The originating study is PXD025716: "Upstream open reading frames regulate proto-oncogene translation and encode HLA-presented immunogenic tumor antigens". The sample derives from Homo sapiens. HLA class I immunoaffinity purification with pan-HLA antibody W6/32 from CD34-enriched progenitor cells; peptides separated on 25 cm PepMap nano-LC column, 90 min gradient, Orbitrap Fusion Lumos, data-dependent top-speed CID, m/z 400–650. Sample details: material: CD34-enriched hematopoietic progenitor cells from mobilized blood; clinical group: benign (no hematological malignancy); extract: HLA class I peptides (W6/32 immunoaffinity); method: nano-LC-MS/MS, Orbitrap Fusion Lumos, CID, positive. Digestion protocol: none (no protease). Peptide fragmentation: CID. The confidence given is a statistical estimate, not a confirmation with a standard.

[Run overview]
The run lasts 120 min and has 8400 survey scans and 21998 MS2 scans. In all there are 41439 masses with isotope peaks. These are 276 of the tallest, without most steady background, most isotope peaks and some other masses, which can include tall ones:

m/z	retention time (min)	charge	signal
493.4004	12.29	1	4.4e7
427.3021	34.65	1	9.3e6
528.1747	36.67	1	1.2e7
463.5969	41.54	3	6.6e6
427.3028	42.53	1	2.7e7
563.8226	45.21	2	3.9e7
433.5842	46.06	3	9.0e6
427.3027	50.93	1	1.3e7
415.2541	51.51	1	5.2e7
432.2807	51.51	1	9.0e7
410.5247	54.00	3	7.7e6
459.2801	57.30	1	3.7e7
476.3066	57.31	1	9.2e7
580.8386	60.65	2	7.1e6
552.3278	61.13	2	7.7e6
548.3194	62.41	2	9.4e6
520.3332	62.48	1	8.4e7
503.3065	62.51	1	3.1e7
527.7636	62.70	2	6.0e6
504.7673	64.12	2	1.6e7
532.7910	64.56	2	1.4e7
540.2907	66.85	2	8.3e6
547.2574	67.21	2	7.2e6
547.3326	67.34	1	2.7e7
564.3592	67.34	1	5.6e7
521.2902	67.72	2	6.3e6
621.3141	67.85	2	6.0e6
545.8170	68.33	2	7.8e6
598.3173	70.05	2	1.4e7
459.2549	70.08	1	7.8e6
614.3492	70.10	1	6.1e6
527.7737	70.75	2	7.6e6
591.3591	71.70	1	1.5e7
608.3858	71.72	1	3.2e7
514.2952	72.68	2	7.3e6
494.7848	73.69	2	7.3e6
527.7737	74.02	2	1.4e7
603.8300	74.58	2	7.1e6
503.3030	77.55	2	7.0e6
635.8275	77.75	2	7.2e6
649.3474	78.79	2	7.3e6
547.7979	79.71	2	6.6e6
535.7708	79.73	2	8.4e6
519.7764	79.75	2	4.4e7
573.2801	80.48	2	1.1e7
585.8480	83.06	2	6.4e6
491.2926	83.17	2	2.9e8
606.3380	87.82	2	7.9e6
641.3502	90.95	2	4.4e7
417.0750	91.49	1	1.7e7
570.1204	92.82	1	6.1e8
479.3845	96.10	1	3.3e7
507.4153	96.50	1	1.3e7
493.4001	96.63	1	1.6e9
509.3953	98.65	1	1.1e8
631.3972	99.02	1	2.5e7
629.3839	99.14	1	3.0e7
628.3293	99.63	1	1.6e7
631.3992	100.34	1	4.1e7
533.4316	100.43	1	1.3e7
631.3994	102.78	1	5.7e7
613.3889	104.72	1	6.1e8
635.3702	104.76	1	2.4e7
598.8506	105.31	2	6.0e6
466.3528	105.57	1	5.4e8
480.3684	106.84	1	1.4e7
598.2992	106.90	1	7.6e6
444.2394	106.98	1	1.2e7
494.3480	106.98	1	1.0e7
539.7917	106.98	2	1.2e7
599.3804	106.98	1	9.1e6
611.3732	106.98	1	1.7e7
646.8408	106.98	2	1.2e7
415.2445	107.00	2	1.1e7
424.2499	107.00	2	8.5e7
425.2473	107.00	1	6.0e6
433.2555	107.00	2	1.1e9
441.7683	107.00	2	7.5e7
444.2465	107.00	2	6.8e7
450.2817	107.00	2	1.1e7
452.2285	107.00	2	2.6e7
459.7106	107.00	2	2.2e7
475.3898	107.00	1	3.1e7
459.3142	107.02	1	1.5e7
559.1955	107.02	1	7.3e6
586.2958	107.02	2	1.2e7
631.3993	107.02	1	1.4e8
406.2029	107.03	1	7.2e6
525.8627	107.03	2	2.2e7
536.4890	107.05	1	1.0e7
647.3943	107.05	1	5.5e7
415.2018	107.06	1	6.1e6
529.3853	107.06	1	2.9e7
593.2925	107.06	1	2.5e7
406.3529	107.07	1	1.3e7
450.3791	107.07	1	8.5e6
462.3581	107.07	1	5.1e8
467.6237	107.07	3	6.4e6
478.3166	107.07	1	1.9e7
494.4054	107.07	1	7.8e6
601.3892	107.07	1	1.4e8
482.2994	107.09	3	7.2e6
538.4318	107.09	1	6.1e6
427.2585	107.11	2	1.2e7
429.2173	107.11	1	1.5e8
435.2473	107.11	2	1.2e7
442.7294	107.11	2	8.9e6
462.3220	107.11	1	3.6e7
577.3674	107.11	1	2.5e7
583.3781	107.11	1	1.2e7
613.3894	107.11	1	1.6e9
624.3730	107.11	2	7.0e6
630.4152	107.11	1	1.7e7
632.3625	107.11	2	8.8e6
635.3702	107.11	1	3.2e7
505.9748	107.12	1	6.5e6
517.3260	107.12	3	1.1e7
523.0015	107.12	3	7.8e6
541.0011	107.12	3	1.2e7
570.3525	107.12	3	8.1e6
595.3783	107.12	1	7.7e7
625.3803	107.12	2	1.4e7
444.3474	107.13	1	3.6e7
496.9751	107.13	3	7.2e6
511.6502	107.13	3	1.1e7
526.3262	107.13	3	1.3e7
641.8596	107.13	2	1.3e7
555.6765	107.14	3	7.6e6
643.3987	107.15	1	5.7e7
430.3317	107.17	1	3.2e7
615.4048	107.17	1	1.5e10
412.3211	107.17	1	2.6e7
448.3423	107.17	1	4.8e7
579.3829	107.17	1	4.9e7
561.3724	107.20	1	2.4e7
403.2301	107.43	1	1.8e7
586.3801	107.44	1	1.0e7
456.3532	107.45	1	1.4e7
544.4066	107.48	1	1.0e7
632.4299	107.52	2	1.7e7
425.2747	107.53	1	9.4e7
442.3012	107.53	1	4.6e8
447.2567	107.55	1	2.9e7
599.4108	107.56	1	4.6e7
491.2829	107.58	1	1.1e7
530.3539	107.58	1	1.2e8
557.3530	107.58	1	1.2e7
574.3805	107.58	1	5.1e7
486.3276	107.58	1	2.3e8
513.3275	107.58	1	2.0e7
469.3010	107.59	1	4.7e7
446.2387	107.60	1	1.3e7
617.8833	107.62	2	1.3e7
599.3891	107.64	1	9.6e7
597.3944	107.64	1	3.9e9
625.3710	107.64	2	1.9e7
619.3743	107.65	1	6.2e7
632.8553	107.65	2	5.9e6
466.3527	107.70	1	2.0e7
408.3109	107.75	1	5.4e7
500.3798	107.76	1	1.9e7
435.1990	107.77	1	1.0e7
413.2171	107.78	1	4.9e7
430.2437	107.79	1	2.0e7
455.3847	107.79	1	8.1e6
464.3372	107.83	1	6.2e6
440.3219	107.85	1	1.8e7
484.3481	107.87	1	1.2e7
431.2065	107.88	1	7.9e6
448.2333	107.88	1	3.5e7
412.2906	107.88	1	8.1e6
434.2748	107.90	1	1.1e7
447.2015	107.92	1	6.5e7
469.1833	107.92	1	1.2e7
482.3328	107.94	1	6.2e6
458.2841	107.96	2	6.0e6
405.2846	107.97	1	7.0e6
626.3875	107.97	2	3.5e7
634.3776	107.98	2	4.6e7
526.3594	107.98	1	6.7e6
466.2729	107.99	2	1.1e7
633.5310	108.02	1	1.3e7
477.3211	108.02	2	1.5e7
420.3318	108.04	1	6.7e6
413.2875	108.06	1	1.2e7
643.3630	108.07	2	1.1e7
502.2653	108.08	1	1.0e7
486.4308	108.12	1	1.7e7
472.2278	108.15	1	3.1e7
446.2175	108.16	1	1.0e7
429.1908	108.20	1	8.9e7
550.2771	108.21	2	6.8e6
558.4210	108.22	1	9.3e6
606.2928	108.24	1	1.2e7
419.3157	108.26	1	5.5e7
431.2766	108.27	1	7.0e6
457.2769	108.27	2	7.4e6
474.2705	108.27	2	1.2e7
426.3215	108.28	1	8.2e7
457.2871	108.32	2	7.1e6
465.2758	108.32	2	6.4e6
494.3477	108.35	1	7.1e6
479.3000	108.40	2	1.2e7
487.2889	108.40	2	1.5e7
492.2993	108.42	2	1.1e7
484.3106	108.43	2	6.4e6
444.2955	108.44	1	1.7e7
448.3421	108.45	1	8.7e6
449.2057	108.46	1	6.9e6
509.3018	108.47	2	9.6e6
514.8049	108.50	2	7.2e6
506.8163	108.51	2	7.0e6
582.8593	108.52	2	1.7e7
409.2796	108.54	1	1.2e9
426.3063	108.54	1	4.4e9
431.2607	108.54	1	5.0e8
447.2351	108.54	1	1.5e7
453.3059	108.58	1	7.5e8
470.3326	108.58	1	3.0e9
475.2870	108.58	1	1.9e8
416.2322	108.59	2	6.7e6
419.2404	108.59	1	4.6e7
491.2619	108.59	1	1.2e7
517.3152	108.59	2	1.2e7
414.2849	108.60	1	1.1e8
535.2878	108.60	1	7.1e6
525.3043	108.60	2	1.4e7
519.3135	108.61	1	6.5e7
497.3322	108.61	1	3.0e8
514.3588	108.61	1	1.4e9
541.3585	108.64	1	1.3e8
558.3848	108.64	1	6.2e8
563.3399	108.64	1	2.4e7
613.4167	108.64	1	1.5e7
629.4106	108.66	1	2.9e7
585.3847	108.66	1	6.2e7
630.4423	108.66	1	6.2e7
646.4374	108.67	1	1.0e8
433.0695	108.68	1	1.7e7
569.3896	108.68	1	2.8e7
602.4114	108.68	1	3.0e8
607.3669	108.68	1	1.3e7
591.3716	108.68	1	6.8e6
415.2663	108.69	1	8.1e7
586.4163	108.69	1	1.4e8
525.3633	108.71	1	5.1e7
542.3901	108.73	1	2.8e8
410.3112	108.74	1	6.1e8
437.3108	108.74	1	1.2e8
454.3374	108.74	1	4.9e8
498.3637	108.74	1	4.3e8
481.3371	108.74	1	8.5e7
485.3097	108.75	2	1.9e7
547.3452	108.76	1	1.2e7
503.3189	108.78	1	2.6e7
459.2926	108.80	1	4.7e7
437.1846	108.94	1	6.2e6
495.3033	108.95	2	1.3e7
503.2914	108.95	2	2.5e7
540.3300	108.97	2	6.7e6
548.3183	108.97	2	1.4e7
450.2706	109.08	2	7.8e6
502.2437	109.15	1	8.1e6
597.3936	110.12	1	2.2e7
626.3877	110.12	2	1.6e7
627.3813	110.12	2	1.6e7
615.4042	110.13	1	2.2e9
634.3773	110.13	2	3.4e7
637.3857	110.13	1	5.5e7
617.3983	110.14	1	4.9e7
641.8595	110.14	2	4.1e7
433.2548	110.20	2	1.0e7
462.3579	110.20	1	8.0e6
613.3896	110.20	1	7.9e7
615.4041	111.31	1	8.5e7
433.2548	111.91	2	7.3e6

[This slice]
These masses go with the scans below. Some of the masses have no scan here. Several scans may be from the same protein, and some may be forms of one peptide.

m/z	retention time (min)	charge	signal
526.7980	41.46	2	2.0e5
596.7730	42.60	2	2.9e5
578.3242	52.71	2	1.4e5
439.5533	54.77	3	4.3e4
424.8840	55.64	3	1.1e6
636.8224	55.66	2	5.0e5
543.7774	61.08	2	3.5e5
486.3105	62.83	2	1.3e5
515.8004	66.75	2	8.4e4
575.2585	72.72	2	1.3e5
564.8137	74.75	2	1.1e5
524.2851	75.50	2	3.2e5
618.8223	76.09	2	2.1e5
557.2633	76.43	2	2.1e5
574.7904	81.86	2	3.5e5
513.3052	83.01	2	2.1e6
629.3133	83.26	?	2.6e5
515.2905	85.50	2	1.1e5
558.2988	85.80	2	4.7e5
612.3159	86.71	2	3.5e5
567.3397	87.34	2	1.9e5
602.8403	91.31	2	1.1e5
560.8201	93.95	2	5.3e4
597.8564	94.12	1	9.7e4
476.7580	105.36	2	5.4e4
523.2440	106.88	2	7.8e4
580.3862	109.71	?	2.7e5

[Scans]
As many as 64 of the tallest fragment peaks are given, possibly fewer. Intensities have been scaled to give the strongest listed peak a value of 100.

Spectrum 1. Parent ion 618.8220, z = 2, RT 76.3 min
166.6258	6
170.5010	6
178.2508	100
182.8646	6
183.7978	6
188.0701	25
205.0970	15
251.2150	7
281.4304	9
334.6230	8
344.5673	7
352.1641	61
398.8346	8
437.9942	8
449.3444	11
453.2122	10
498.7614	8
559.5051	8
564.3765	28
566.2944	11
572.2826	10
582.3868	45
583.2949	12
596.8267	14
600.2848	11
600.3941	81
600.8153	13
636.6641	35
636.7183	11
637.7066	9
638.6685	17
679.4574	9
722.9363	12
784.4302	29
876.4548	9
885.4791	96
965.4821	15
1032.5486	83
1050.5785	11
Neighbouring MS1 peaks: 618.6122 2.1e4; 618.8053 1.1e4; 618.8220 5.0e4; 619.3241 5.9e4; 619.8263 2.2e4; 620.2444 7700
Assigned peaks:
205.0970 y1 +W
352.1641 y2 +F
453.2122 y3 +T
566.2944 y4 +L
965.4821 y7 +DQR
583.2949 y9^2+ +SI
784.4302 b7
885.4791 b8 +T
1032.5486 b9 +F
Suggested sequence: ASIDQRLTFW
Confidence: 0.99
Other candidates: n/a

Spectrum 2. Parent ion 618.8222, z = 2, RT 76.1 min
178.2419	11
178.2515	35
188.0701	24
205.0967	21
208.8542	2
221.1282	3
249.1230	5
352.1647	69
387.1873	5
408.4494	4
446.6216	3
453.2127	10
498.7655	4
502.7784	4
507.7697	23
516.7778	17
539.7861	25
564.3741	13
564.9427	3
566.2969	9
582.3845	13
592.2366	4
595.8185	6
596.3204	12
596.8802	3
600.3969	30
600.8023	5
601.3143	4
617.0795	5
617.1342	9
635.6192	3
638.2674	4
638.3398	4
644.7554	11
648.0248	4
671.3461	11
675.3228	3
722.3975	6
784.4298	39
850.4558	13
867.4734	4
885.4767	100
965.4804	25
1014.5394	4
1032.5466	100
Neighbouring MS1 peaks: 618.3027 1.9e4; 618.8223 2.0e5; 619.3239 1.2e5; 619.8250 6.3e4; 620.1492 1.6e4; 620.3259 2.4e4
Same precursor as scan 1 and at about the same time. Recurring here: scan 1's b7, b8, b9, y1, y2, y3, y4 and y7.
Assigned peaks:
205.0967 y1 +W
352.1647 y2 +F
453.2127 y3 +T
566.2969 y4 +L
722.3975 y5 +R
850.4558 y6 +Q
965.4804 y7 +D
539.7861 y8^2+ +I
387.1873 b4
671.3461 b6 +QR
784.4298 b7 +L
885.4767 b8 +T
1032.5466 b9 +F
516.7778 b9^2+
867.4734 b8-H2O
1014.5394 b9-H2O
507.7697 b9-H2O^2+
221.1282 int. TF-CO
249.1230 int. TF
Suggested sequence: ASIDQRLTFW
Confidence: 0.99
Other candidates: n/a

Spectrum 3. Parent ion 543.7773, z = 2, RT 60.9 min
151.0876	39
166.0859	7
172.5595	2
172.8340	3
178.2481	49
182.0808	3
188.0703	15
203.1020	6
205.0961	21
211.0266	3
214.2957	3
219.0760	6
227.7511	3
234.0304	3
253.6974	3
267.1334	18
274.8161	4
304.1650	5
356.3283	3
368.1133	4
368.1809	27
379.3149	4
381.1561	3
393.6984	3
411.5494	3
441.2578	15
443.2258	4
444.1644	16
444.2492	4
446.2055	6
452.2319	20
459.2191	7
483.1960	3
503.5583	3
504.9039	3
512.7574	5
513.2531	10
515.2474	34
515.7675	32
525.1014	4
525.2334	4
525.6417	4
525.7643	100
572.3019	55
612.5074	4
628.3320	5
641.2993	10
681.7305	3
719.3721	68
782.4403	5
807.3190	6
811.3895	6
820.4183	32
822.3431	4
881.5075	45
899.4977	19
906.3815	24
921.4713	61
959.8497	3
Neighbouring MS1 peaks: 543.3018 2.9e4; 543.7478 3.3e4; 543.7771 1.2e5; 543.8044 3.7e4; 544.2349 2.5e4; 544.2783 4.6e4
Assigned peaks:
166.0859 y1 +F
267.1334 y2 +T
368.1809 y3 +T
515.2474 y4 +F
628.3320 y5 +L
459.2191 b4
572.3019 b5 +L
719.3721 b6 +F
820.4183 b7 +T
921.4713 b8 +T
452.2319 b8-H2O^2+
Suggested sequence: KSNELFTTF
Confidence: 0.99
Other candidates: n/a

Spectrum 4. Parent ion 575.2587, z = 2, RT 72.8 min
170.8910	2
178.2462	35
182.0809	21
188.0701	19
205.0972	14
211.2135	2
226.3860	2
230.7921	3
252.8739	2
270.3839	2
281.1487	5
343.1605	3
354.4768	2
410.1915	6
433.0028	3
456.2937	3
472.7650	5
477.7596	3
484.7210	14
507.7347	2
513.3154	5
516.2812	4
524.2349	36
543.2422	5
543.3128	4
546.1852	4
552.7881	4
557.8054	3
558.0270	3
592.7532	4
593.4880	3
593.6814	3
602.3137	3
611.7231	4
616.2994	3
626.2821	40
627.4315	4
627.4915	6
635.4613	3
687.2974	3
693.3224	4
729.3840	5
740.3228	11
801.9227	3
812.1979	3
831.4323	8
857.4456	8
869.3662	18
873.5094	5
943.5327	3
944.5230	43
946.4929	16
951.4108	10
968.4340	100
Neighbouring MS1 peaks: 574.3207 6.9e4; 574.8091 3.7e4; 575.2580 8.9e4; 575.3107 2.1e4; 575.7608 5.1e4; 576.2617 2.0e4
Assigned peaks:
182.0809 y1 +Y
281.1487 y2 +V
410.1915 y3 +E
524.2349 y4 +N
687.2974 y5 +Y
626.2821 b5
740.3228 b6 +N
869.3662 b7 +E
968.4340 b8 +V
951.4108 b8-NH3
343.1605 int. NEV
Suggested sequence: FSDLYNEVY
Confidence: 0.99
Other candidates: n/a

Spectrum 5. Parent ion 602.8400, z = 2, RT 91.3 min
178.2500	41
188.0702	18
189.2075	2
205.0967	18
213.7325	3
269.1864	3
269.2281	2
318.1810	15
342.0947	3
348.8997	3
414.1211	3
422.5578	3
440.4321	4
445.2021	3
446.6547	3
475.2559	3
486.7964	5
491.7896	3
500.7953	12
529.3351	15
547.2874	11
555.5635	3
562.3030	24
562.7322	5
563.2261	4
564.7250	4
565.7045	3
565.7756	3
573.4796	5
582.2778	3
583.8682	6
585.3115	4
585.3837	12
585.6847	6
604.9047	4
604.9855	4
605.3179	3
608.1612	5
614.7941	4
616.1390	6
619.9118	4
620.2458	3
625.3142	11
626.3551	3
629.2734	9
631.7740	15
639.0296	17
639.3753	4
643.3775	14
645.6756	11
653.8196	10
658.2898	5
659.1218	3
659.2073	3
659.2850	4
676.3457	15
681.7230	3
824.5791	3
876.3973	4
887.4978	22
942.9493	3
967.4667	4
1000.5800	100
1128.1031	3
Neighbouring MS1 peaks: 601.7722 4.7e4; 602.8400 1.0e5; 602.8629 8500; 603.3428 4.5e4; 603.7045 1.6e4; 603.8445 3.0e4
Assigned peaks:
205.0967 y1 +W
318.1810 y2 +L
562.3030 y4 +PF
676.3457 y5 +N
529.3351 b5
643.3775 b6 +N
887.4978 b8 +PF
1000.5800 b9 +L
500.7953 b9^2+
626.3551 b6-NH3
491.7896 b9-H2O^2+
Suggested sequence: KSLSLNPFLW
Confidence: 0.90
Other candidates: n/a

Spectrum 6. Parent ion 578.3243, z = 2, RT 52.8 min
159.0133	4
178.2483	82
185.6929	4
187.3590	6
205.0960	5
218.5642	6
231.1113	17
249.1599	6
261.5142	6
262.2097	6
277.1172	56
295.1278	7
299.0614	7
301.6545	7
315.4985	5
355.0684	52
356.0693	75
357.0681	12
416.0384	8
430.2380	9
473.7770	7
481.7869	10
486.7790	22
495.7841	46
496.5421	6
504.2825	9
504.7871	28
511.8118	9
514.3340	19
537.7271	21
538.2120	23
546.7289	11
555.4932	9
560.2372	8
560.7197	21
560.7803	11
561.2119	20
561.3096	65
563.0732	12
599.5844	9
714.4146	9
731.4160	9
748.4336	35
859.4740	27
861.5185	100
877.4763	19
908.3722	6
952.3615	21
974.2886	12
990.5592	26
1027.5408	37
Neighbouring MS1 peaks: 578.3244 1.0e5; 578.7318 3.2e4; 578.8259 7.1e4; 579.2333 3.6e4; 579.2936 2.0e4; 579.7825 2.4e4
Assigned peaks:
295.1278 y2 +EF
1027.5408 y9
514.3340 b5
748.4336 b7 +AY
861.5185 b8 +I
990.5592 b9 +E
495.7841 b9^2+
277.1172 y2-H2O
249.1599 b5-NH3^2+
486.7790 b9-H2O^2+
Suggested sequence: KSKGIAYIEF
Confidence: 0.99
Other candidates: n/a

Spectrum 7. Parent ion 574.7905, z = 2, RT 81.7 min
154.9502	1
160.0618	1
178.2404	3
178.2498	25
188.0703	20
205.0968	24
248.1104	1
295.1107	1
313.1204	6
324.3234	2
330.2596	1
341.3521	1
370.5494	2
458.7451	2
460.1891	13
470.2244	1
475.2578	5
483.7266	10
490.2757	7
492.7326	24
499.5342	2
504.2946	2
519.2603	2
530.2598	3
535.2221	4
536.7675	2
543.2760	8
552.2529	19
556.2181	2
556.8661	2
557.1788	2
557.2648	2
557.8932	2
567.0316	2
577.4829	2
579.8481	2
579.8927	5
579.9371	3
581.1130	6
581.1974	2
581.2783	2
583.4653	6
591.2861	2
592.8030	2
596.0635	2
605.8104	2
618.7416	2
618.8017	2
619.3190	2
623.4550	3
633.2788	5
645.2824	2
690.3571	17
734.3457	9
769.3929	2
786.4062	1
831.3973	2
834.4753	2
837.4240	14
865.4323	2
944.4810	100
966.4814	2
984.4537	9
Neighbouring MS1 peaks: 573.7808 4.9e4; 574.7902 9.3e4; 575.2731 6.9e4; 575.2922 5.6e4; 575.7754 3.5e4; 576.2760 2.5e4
Assigned peaks:
205.0968 y1 +W
530.2598 y4 +DPI
645.2824 y5 +D
504.2946 b4
619.3190 b5 +D
734.3457 b6 +D
831.3973 b7 +P
944.4810 b8 +I
Suggested sequence: RSFLDDPIW
Confidence: 0.99
Other candidates: n/a
Further peaks fit a co-eluting peptide: RTADFVFM(ox)F/2 at m/z 575.27, with y2 313.1204, y3 460.1891, b5 591.2861, b6 690.3571, b7 837.4240, b8 984.4537

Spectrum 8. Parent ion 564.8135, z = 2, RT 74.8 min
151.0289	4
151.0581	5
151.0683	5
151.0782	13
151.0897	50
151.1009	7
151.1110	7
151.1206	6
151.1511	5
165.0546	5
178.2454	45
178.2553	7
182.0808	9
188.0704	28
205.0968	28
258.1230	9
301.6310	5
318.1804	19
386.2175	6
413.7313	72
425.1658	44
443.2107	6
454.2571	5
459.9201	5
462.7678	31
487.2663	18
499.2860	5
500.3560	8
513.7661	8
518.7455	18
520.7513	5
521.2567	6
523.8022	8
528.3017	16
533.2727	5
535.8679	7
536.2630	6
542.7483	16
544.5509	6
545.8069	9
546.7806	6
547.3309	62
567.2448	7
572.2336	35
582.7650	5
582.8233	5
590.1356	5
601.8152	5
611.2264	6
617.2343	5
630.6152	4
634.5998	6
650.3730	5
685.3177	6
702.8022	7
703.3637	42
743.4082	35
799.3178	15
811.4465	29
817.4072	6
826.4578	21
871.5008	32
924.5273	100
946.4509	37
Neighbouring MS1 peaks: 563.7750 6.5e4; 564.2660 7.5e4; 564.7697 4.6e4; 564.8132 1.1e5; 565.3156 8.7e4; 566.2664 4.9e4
Assigned peaks:
205.0968 y1 +W
318.1804 y2 +L
533.2727 y4 +SQ
743.4082 y6 +PL
871.5008 y7 +K
258.1230 b2 +WA
386.2175 b3 +K
811.4465 b7
924.5273 b8 +L
462.7678 b8^2+
454.2571 b8-NH3^2+
Suggested sequence: WAKPLSQLW
Confidence: 0.99
Other candidates: n/a
Further peaks fit a co-eluting peptide: VVDEIFNEY/2 at m/z 564.27, with y1 182.0808, y3 425.1658, b4 443.2107, y4 572.2336, y5 685.3177, b6 703.3637, b7 817.4072, b8 946.4509

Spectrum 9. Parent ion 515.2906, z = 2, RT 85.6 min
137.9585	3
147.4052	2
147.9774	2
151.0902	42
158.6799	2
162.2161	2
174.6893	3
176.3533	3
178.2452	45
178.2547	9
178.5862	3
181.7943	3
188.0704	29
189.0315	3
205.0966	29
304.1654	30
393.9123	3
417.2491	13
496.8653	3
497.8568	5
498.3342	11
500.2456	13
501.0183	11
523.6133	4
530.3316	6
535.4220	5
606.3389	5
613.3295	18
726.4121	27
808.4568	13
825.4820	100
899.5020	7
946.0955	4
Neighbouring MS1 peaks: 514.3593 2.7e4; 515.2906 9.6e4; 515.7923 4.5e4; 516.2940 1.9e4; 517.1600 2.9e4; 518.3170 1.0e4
Assigned peaks:
205.0966 y1 +W
304.1654 y2 +V
417.2491 y3 +L
530.3316 y4 +L
500.2456 b5
613.3295 b6 +L
726.4121 b7 +L
825.4820 b8 +V
808.4568 b8-NH3
Suggested sequence: AVSNQLLVW
Confidence: 0.99
Other candidates: n/a

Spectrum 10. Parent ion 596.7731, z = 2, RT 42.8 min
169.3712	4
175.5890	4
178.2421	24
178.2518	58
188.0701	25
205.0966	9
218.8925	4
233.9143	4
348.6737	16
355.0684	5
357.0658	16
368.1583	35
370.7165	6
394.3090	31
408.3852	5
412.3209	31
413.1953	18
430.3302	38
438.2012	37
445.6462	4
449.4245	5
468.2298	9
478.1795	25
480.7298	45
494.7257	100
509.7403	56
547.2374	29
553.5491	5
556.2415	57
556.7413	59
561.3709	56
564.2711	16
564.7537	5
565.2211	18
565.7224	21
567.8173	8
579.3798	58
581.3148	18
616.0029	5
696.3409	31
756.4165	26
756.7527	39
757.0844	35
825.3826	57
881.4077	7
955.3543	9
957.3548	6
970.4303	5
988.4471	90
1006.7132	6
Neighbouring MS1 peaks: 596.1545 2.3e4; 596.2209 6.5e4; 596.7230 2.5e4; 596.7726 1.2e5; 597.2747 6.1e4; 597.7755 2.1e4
Assigned peaks:
205.0966 y1 +W
368.1583 y2 +Y
881.4077 y6
509.7403 y7^2+ +H
468.2298 b4
581.3148 b5 +L
696.3409 b6 +D
348.6737 b6^2+
825.3826 b7 +E
413.1953 b7^2+
988.4471 b8 +Y
494.7257 b8^2+
970.4303 b8-H2O
Suggested sequence: SSHRLDEYW
Confidence: 0.99
Other candidates: n/a

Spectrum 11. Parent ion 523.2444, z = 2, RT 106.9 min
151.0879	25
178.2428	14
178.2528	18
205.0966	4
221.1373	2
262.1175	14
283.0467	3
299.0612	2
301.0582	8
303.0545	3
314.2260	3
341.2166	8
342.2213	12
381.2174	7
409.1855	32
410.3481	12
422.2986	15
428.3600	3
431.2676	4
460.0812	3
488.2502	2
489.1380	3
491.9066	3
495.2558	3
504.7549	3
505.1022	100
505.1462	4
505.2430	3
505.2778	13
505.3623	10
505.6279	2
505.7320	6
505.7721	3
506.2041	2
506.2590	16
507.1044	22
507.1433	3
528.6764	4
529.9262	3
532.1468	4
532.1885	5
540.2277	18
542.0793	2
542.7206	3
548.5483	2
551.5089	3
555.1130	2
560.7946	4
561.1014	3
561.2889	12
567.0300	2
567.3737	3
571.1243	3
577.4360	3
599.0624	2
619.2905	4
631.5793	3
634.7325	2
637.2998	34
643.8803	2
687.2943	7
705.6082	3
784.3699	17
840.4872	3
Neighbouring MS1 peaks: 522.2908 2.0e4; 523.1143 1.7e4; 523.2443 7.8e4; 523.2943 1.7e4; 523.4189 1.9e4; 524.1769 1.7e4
Assigned peaks:
205.0966 y1 +W
262.1175 y2 +G
409.1855 y3 +F
540.2277 y4 +M
687.2943 y5 +F
506.2590 b5
637.2998 b6 +M
784.3699 b7 +F
488.2502 b5-H2O
619.2905 b6-H2O
Suggested sequence: ALSSFMFGW
Confidence: 0.99
Other candidates: n/a

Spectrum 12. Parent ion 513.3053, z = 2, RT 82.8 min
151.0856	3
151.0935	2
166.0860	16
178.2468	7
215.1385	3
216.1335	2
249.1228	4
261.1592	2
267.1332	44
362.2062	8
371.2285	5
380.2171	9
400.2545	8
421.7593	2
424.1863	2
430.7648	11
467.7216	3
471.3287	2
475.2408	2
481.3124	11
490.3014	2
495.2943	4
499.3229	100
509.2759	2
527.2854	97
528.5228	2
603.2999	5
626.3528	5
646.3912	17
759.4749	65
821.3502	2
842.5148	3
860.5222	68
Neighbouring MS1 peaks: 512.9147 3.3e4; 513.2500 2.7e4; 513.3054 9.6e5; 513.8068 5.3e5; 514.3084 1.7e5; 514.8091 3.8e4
Assigned peaks:
166.0860 y1 +F
267.1332 y2 +T
380.2171 y3 +I
527.2854 y4 +F
626.3528 y5 +V
216.1335 b2 +KS
400.2545 b4 +AL
499.3229 b5 +V
646.3912 b6 +F
759.4749 b7 +I
860.5222 b8 +T
430.7648 b8^2+
249.1228 y2-H2O
362.2062 y3-H2O
509.2759 y4-H2O
481.3124 b5-H2O
842.5148 b8-H2O
421.7593 b8-H2O^2+
471.3287 a5
215.1385 int. IT
261.1592 int. FI
371.2285 int. SALV
Suggested sequence: KSALVFITF
Confidence: 0.99
Other candidates: n/a

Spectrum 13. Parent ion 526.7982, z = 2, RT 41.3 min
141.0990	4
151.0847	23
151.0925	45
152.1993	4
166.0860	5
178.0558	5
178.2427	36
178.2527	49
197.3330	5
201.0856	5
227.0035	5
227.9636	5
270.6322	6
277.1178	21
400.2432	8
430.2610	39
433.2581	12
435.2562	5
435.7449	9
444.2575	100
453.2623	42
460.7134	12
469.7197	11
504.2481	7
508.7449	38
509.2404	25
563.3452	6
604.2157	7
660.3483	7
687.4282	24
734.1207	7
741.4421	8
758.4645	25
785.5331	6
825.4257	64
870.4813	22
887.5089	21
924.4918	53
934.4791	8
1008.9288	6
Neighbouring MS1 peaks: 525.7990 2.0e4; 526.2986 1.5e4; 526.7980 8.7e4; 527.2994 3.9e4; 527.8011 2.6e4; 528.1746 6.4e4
Assigned peaks:
166.0860 y1 +F
825.4257 y7
924.4918 y8 +V
687.4282 b6
758.4645 b7 +A
887.5089 b8 +E
444.2575 b8^2+
277.1178 y2-H2O
504.2481 y5-H2O
660.3483 y6-H2O
741.4421 b7-NH3
870.4813 b8-NH3
435.2562 b8-H2O^2+
435.7449 b8-NH3^2+
201.0856 int. AE
Suggested sequence: KVFRGVAEF
Confidence: 0.99
Other candidates: n/a

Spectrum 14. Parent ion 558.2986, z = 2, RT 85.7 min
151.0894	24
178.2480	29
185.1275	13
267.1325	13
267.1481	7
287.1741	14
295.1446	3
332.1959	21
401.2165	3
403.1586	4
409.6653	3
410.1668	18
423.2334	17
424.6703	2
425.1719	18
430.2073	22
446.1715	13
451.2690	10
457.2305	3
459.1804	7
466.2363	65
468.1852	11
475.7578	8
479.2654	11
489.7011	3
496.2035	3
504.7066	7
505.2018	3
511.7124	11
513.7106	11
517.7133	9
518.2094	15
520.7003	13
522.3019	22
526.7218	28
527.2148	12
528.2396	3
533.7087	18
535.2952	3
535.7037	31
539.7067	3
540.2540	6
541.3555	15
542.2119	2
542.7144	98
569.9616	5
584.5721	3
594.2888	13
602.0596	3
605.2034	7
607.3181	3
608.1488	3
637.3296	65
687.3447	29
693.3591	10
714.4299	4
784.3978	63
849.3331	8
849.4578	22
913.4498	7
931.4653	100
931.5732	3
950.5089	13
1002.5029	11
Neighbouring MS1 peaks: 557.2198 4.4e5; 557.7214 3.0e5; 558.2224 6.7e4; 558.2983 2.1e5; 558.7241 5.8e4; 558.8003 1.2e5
Assigned peaks:
267.1325 y2 +TF
423.2334 y3 +R
522.3019 y4 +V
637.3296 y5 +D
784.3978 y6 +F
931.4653 y7 +F
466.2363 y7^2+
1002.5029 y8 +A
185.1275 b2 +IA
332.1959 b3 +F
479.2654 b4 +F
594.2888 b5 +D
693.3591 b6 +V
849.4578 b7 +R
950.5089 b8 +T
475.7578 b8^2+
913.4498 y7-H2O
457.2305 y7-H2O^2+
451.2690 a4
267.1481 int. FF-CO
295.1446 int. FF
410.1668 int. FFD
Suggested sequence: IAFFDVRTF
Confidence: 0.99
Other candidates: n/a

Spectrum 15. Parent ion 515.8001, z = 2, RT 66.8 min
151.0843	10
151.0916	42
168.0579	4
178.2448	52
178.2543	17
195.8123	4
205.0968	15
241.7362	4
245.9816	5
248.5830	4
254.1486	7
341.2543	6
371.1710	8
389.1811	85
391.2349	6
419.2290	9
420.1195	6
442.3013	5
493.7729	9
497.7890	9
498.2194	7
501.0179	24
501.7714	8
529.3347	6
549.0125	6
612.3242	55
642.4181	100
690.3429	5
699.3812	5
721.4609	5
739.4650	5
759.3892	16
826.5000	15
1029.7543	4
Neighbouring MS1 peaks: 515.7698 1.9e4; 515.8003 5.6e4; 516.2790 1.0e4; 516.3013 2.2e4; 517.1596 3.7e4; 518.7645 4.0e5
Assigned peaks:
205.0968 y1 +W
389.1811 y3 +PS
690.3429 y6 +TSL
341.2543 b3 +KLV
442.3013 b4 +T
529.3347 b5 +S
642.4181 b6 +L
739.4650 b7 +P
826.5000 b8 +S
371.1710 y3-H2O
721.4609 b7-H2O
Suggested sequence: KLVTSLPSW
Confidence: 0.99
Other candidates: n/a

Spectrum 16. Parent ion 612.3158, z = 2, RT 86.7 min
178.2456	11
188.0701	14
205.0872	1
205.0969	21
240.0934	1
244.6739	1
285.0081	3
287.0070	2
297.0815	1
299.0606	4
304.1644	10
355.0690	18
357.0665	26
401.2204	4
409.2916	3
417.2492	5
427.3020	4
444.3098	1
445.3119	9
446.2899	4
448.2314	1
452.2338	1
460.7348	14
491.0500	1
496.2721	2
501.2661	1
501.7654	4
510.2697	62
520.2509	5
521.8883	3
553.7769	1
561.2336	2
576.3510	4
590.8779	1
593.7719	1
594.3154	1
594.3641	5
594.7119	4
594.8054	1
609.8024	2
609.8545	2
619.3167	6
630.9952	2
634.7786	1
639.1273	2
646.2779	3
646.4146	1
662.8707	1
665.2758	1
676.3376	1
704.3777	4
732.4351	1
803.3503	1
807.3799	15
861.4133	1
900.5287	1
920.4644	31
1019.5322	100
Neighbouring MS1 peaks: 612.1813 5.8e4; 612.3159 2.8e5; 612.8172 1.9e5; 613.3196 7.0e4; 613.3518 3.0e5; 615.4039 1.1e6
Assigned peaks:
205.0969 y1 +W
304.1644 y2 +V
417.2492 y3 +L
704.3777 y6 +VGM
520.2509 b4
619.3167 b5 +V
676.3376 b6 +G
807.3799 b7 +M
920.4644 b8 +L
460.7348 b8^2+
1019.5322 b9 +V
510.2697 b9^2+
501.2661 b9-H2O^2+
401.2204 int. VGML
Suggested sequence: RSFEVGMLVW
Confidence: 0.99
Other candidates: n/a

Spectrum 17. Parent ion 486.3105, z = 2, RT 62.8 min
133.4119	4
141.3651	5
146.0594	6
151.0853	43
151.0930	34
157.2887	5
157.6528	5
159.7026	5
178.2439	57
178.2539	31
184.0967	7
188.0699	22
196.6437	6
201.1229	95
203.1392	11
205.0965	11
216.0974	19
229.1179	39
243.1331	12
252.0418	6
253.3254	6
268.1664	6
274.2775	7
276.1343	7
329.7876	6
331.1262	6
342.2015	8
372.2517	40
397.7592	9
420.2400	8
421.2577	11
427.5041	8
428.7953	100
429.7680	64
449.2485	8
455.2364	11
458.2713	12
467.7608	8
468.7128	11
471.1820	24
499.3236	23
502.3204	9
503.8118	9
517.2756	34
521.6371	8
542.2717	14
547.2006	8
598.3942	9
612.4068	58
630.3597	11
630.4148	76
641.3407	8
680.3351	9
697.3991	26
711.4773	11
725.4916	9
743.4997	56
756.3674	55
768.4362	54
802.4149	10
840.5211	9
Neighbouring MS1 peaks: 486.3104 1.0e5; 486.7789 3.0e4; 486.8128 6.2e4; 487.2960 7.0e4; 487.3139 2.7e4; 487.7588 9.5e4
Assigned peaks:
502.3204 y4
630.4148 y5 +K
743.4997 y6 +L
372.2517 y6^2+
428.7953 y7^2+ +L
229.1179 b2 +DL
342.2015 b3 +L
598.3942 b5 +KK
711.4773 b6 +L
840.5211 b7 +E
243.1331 y2-H2O
612.4068 y5-H2O
725.4916 y6-H2O
201.1229 a2
499.3236 int. KKLE
Suggested sequence: DLLKKLEL
Confidence: 0.98
Other candidates: n/a

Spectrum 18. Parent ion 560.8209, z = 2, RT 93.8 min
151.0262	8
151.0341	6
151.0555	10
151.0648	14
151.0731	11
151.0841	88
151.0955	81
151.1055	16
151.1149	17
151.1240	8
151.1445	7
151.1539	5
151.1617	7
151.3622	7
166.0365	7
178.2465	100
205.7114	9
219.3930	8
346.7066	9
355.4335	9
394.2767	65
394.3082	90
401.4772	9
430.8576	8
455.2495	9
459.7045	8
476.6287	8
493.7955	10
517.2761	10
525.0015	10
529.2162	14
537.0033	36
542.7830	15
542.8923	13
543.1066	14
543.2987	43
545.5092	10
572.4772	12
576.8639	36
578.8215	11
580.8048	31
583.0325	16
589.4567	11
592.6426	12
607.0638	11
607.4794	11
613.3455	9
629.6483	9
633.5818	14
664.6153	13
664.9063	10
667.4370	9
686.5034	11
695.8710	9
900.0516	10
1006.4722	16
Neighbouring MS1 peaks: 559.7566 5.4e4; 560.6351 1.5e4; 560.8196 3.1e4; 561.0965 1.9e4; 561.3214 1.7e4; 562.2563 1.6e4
Assigned peaks: no assignments
Suggested sequence: no peptide assigned

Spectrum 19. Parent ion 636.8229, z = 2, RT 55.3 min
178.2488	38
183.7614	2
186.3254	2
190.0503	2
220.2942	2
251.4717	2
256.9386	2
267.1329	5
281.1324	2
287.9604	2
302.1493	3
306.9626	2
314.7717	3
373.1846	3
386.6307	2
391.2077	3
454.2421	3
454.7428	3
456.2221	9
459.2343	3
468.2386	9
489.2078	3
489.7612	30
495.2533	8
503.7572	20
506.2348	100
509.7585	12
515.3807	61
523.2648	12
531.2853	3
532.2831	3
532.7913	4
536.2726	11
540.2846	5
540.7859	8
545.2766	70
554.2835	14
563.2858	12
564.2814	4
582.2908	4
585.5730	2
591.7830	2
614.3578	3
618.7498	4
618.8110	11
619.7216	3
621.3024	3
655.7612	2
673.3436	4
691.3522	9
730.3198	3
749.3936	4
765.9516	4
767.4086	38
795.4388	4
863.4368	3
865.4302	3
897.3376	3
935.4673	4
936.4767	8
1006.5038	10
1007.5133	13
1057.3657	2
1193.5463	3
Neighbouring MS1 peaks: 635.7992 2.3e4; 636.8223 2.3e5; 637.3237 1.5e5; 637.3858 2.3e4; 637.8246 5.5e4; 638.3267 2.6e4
Assigned peaks:
267.1329 y2 +TF
582.2908 y5 +PFA
767.4086 y7 +KG
391.2077 b3 +RSF
506.2348 b4 +D
691.3522 b6 +KG
935.4673 b8 +PF
468.2386 b8^2+
1006.5038 b9 +A
503.7572 b9^2+
554.2835 b10^2+ +T
564.2814 y5-H2O
621.3024 y6-H2O
749.3936 y7-H2O
489.2078 b4-NH3
673.3436 b6-H2O
459.2343 b8-H2O^2+
545.2766 b10-H2O^2+
302.1493 int. GPF
373.1846 int. GPFA
Suggested sequence: RSFDKGPFATF
Confidence: 0.99
Other candidates: n/a

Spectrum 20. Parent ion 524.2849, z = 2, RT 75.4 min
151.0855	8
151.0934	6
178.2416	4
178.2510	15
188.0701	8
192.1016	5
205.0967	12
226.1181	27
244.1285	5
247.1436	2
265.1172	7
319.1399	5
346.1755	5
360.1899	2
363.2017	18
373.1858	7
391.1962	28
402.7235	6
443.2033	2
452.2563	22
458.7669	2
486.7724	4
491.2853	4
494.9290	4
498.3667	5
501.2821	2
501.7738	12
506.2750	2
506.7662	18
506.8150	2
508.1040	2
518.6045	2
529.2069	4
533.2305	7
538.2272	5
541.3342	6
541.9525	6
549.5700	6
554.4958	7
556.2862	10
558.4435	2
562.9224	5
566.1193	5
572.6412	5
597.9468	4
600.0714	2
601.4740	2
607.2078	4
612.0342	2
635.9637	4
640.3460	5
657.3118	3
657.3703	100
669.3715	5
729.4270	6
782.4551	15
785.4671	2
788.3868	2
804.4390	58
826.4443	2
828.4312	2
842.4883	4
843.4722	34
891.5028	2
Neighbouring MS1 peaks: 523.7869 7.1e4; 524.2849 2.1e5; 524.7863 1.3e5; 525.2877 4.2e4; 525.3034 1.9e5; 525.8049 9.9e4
Assigned peaks:
205.0967 y1 +W
319.1399 y2 +N
657.3703 y5 +PKL
804.4390 y6 +F
402.7235 y6^2+
452.2563 y7^2+ +V
244.1285 b3 +GSV
391.1962 b4 +F
729.4270 b7 +PKL
843.4722 b8 +N
640.3460 y5-NH3
486.7724 y8-H2O^2+
226.1181 b3-H2O
373.1858 b4-H2O
826.4443 b8-NH3
363.2017 a4
247.1436 int. VF
Suggested sequence: GSVFPKLNW
Confidence: 0.99
Other candidates: n/a

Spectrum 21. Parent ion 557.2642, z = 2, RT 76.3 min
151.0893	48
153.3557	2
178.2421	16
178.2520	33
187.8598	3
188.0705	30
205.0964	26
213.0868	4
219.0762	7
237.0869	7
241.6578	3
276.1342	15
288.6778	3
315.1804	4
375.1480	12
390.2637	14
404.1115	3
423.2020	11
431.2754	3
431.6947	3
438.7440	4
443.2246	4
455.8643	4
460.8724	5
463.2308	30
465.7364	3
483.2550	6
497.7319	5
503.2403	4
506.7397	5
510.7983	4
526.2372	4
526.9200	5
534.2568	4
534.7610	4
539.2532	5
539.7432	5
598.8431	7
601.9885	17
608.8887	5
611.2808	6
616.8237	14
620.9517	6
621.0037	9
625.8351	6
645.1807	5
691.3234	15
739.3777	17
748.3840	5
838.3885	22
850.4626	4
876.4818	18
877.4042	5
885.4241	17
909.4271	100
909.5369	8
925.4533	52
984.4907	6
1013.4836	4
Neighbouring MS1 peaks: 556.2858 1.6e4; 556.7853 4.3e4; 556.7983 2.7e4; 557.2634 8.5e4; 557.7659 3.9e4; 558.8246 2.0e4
Assigned peaks:
205.0964 y1 +W
276.1342 y2 +A
423.2020 y3 +F
611.2808 y5 +TS
739.3777 y6 +K
925.4533 y7 +W
463.2308 y7^2+
375.1480 b3 +GMW
503.2403 b4 +K
691.3234 b6 +TS
838.3885 b7 +F
909.4271 b8 +A
315.1804 int. WK
Suggested sequence: GMWKTSFAW
Confidence: 0.99
Other candidates: n/a

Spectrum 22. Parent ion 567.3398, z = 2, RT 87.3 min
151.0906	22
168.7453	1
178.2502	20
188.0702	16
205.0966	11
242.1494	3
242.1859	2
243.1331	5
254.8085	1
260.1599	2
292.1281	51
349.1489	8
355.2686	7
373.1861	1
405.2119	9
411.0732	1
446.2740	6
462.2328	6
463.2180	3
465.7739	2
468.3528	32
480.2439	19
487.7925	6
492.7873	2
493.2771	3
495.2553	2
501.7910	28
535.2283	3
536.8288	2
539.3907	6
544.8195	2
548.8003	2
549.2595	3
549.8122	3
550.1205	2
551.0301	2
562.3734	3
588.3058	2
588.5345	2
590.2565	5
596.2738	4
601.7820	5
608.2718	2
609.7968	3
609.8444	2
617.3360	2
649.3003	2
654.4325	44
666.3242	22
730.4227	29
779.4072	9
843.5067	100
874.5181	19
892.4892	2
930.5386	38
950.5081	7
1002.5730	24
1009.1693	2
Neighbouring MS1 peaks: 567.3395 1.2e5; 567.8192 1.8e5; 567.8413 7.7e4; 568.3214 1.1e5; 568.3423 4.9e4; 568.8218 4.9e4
Assigned peaks:
260.1599 y2 +QL
480.2439 y4 +GY
666.3242 y5 +W
779.4072 y6 +L
892.4892 y7 +L
242.1859 b2 +KL
355.2686 b3 +L
468.3528 b4 +L
654.4325 b5 +W
874.5181 b7 +GY
1002.5730 b8 +Q
501.7910 b8^2+
242.1494 y2-H2O
243.1331 y2-NH3
462.2328 y4-H2O
463.2180 y4-NH3
649.3003 y5-NH3
492.7873 b8-H2O^2+
493.2771 b8-NH3^2+
349.1489 int. GYQ
535.2283 int. WGYQ
Suggested sequence: KLLLWGYQL
Confidence: 0.99
Other candidates: n/a
Further peaks fit a co-eluting peptide: ALFRELISW/2 at m/z 567.82, with y1 205.0966, y2 292.1281, y3 405.2119, b5 617.3360, b6 730.4227, b7 843.5067, b8 930.5386, y7 950.5081

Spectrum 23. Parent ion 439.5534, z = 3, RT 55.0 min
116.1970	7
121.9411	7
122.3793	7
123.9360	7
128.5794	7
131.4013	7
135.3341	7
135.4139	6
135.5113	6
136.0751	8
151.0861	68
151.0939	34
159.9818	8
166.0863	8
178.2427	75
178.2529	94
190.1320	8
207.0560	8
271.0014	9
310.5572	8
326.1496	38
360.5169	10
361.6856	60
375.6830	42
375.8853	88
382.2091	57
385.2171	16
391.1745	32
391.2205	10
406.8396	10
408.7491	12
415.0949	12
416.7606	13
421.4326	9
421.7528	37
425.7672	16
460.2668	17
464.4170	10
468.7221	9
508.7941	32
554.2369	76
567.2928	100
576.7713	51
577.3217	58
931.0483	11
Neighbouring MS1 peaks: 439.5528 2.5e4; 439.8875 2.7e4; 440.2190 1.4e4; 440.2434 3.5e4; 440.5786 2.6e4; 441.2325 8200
Assigned peaks:
166.0863 y1 +F
567.2928 y4 +WKS
382.2091 y6^2+ +PV
391.1745 b3 +RSM(ox)
554.2369 b4 +Y
326.1496 b5^2+ +P
375.6830 b6^2+ +V
468.7221 b7^2+ +W
136.0751 Imm-Y
Suggested sequence: RSM(ox)YPVWKSF
Confidence: 0.99
Other candidates: n/a

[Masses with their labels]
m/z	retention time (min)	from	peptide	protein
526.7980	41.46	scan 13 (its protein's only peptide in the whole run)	KVFRGVAEF	ZNF275 (rests on one peptide)
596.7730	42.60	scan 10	SSHRLDEYW	WDR6
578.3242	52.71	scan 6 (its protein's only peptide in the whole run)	KSKGIAYIEF	NCL (rests on one peptide)
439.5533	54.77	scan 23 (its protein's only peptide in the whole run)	RSM(ox)YPVWKSF	FCHSD2 (rests on one peptide)
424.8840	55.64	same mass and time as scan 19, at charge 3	RSFDKGPFATF	WDR82
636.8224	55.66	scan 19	RSFDKGPFATF	WDR82
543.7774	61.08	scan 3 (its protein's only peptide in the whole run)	KSNELFTTF	TXLNG (rests on one peptide)
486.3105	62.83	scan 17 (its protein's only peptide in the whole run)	DLLKKLEL	CCDC77 (rests on one peptide)
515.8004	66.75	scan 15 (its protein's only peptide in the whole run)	KLVTSLPSW	SALL2 (rests on one peptide)
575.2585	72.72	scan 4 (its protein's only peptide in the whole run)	FSDLYNEVY	SMOX (rests on one peptide)
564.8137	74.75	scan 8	WAKPLSQLW	KDM4A
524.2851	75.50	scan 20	GSVFPKLNW	CDC123
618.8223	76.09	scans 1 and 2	ASIDQRLTFW	WDR6
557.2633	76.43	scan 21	GMWKTSFAW	KDM4A
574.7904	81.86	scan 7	RSFLDDPIW	CYFIP1
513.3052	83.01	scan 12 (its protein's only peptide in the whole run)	KSALVFITF	PIGC (rests on one peptide)
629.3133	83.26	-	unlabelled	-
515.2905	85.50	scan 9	AVSNQLLVW	WDR6
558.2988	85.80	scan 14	IAFFDVRTF	NUP214
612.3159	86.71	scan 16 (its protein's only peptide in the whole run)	RSFEVGMLVW	PWWP3A (rests on one peptide)
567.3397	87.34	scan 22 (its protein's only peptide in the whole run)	KLLLWGYQL	ZSCAN18 (rests on one peptide)
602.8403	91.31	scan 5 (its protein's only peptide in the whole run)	KSLSLNPFLW	CDC27 (rests on one peptide)
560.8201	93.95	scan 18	unlabelled	-
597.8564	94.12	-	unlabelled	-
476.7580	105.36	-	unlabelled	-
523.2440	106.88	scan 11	ALSSFMFGW	ALG8
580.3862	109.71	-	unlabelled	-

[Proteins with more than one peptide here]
- Scans 1, 2, 9 and 10: 3 peptides of tRNA (34-2'-O)-methyltransferase regulator WDR6 (WDR6, Q9NNW5). These scans cover residues 179-187, 836-844 and 1062-1071 of its 1121 residues.
- Scans 8 and 21: 2 peptides of Lysine-specific demethylase 4A (KDM4A, O75164). These scans cover residues 179-187 and 636-644 of its 1064 residues.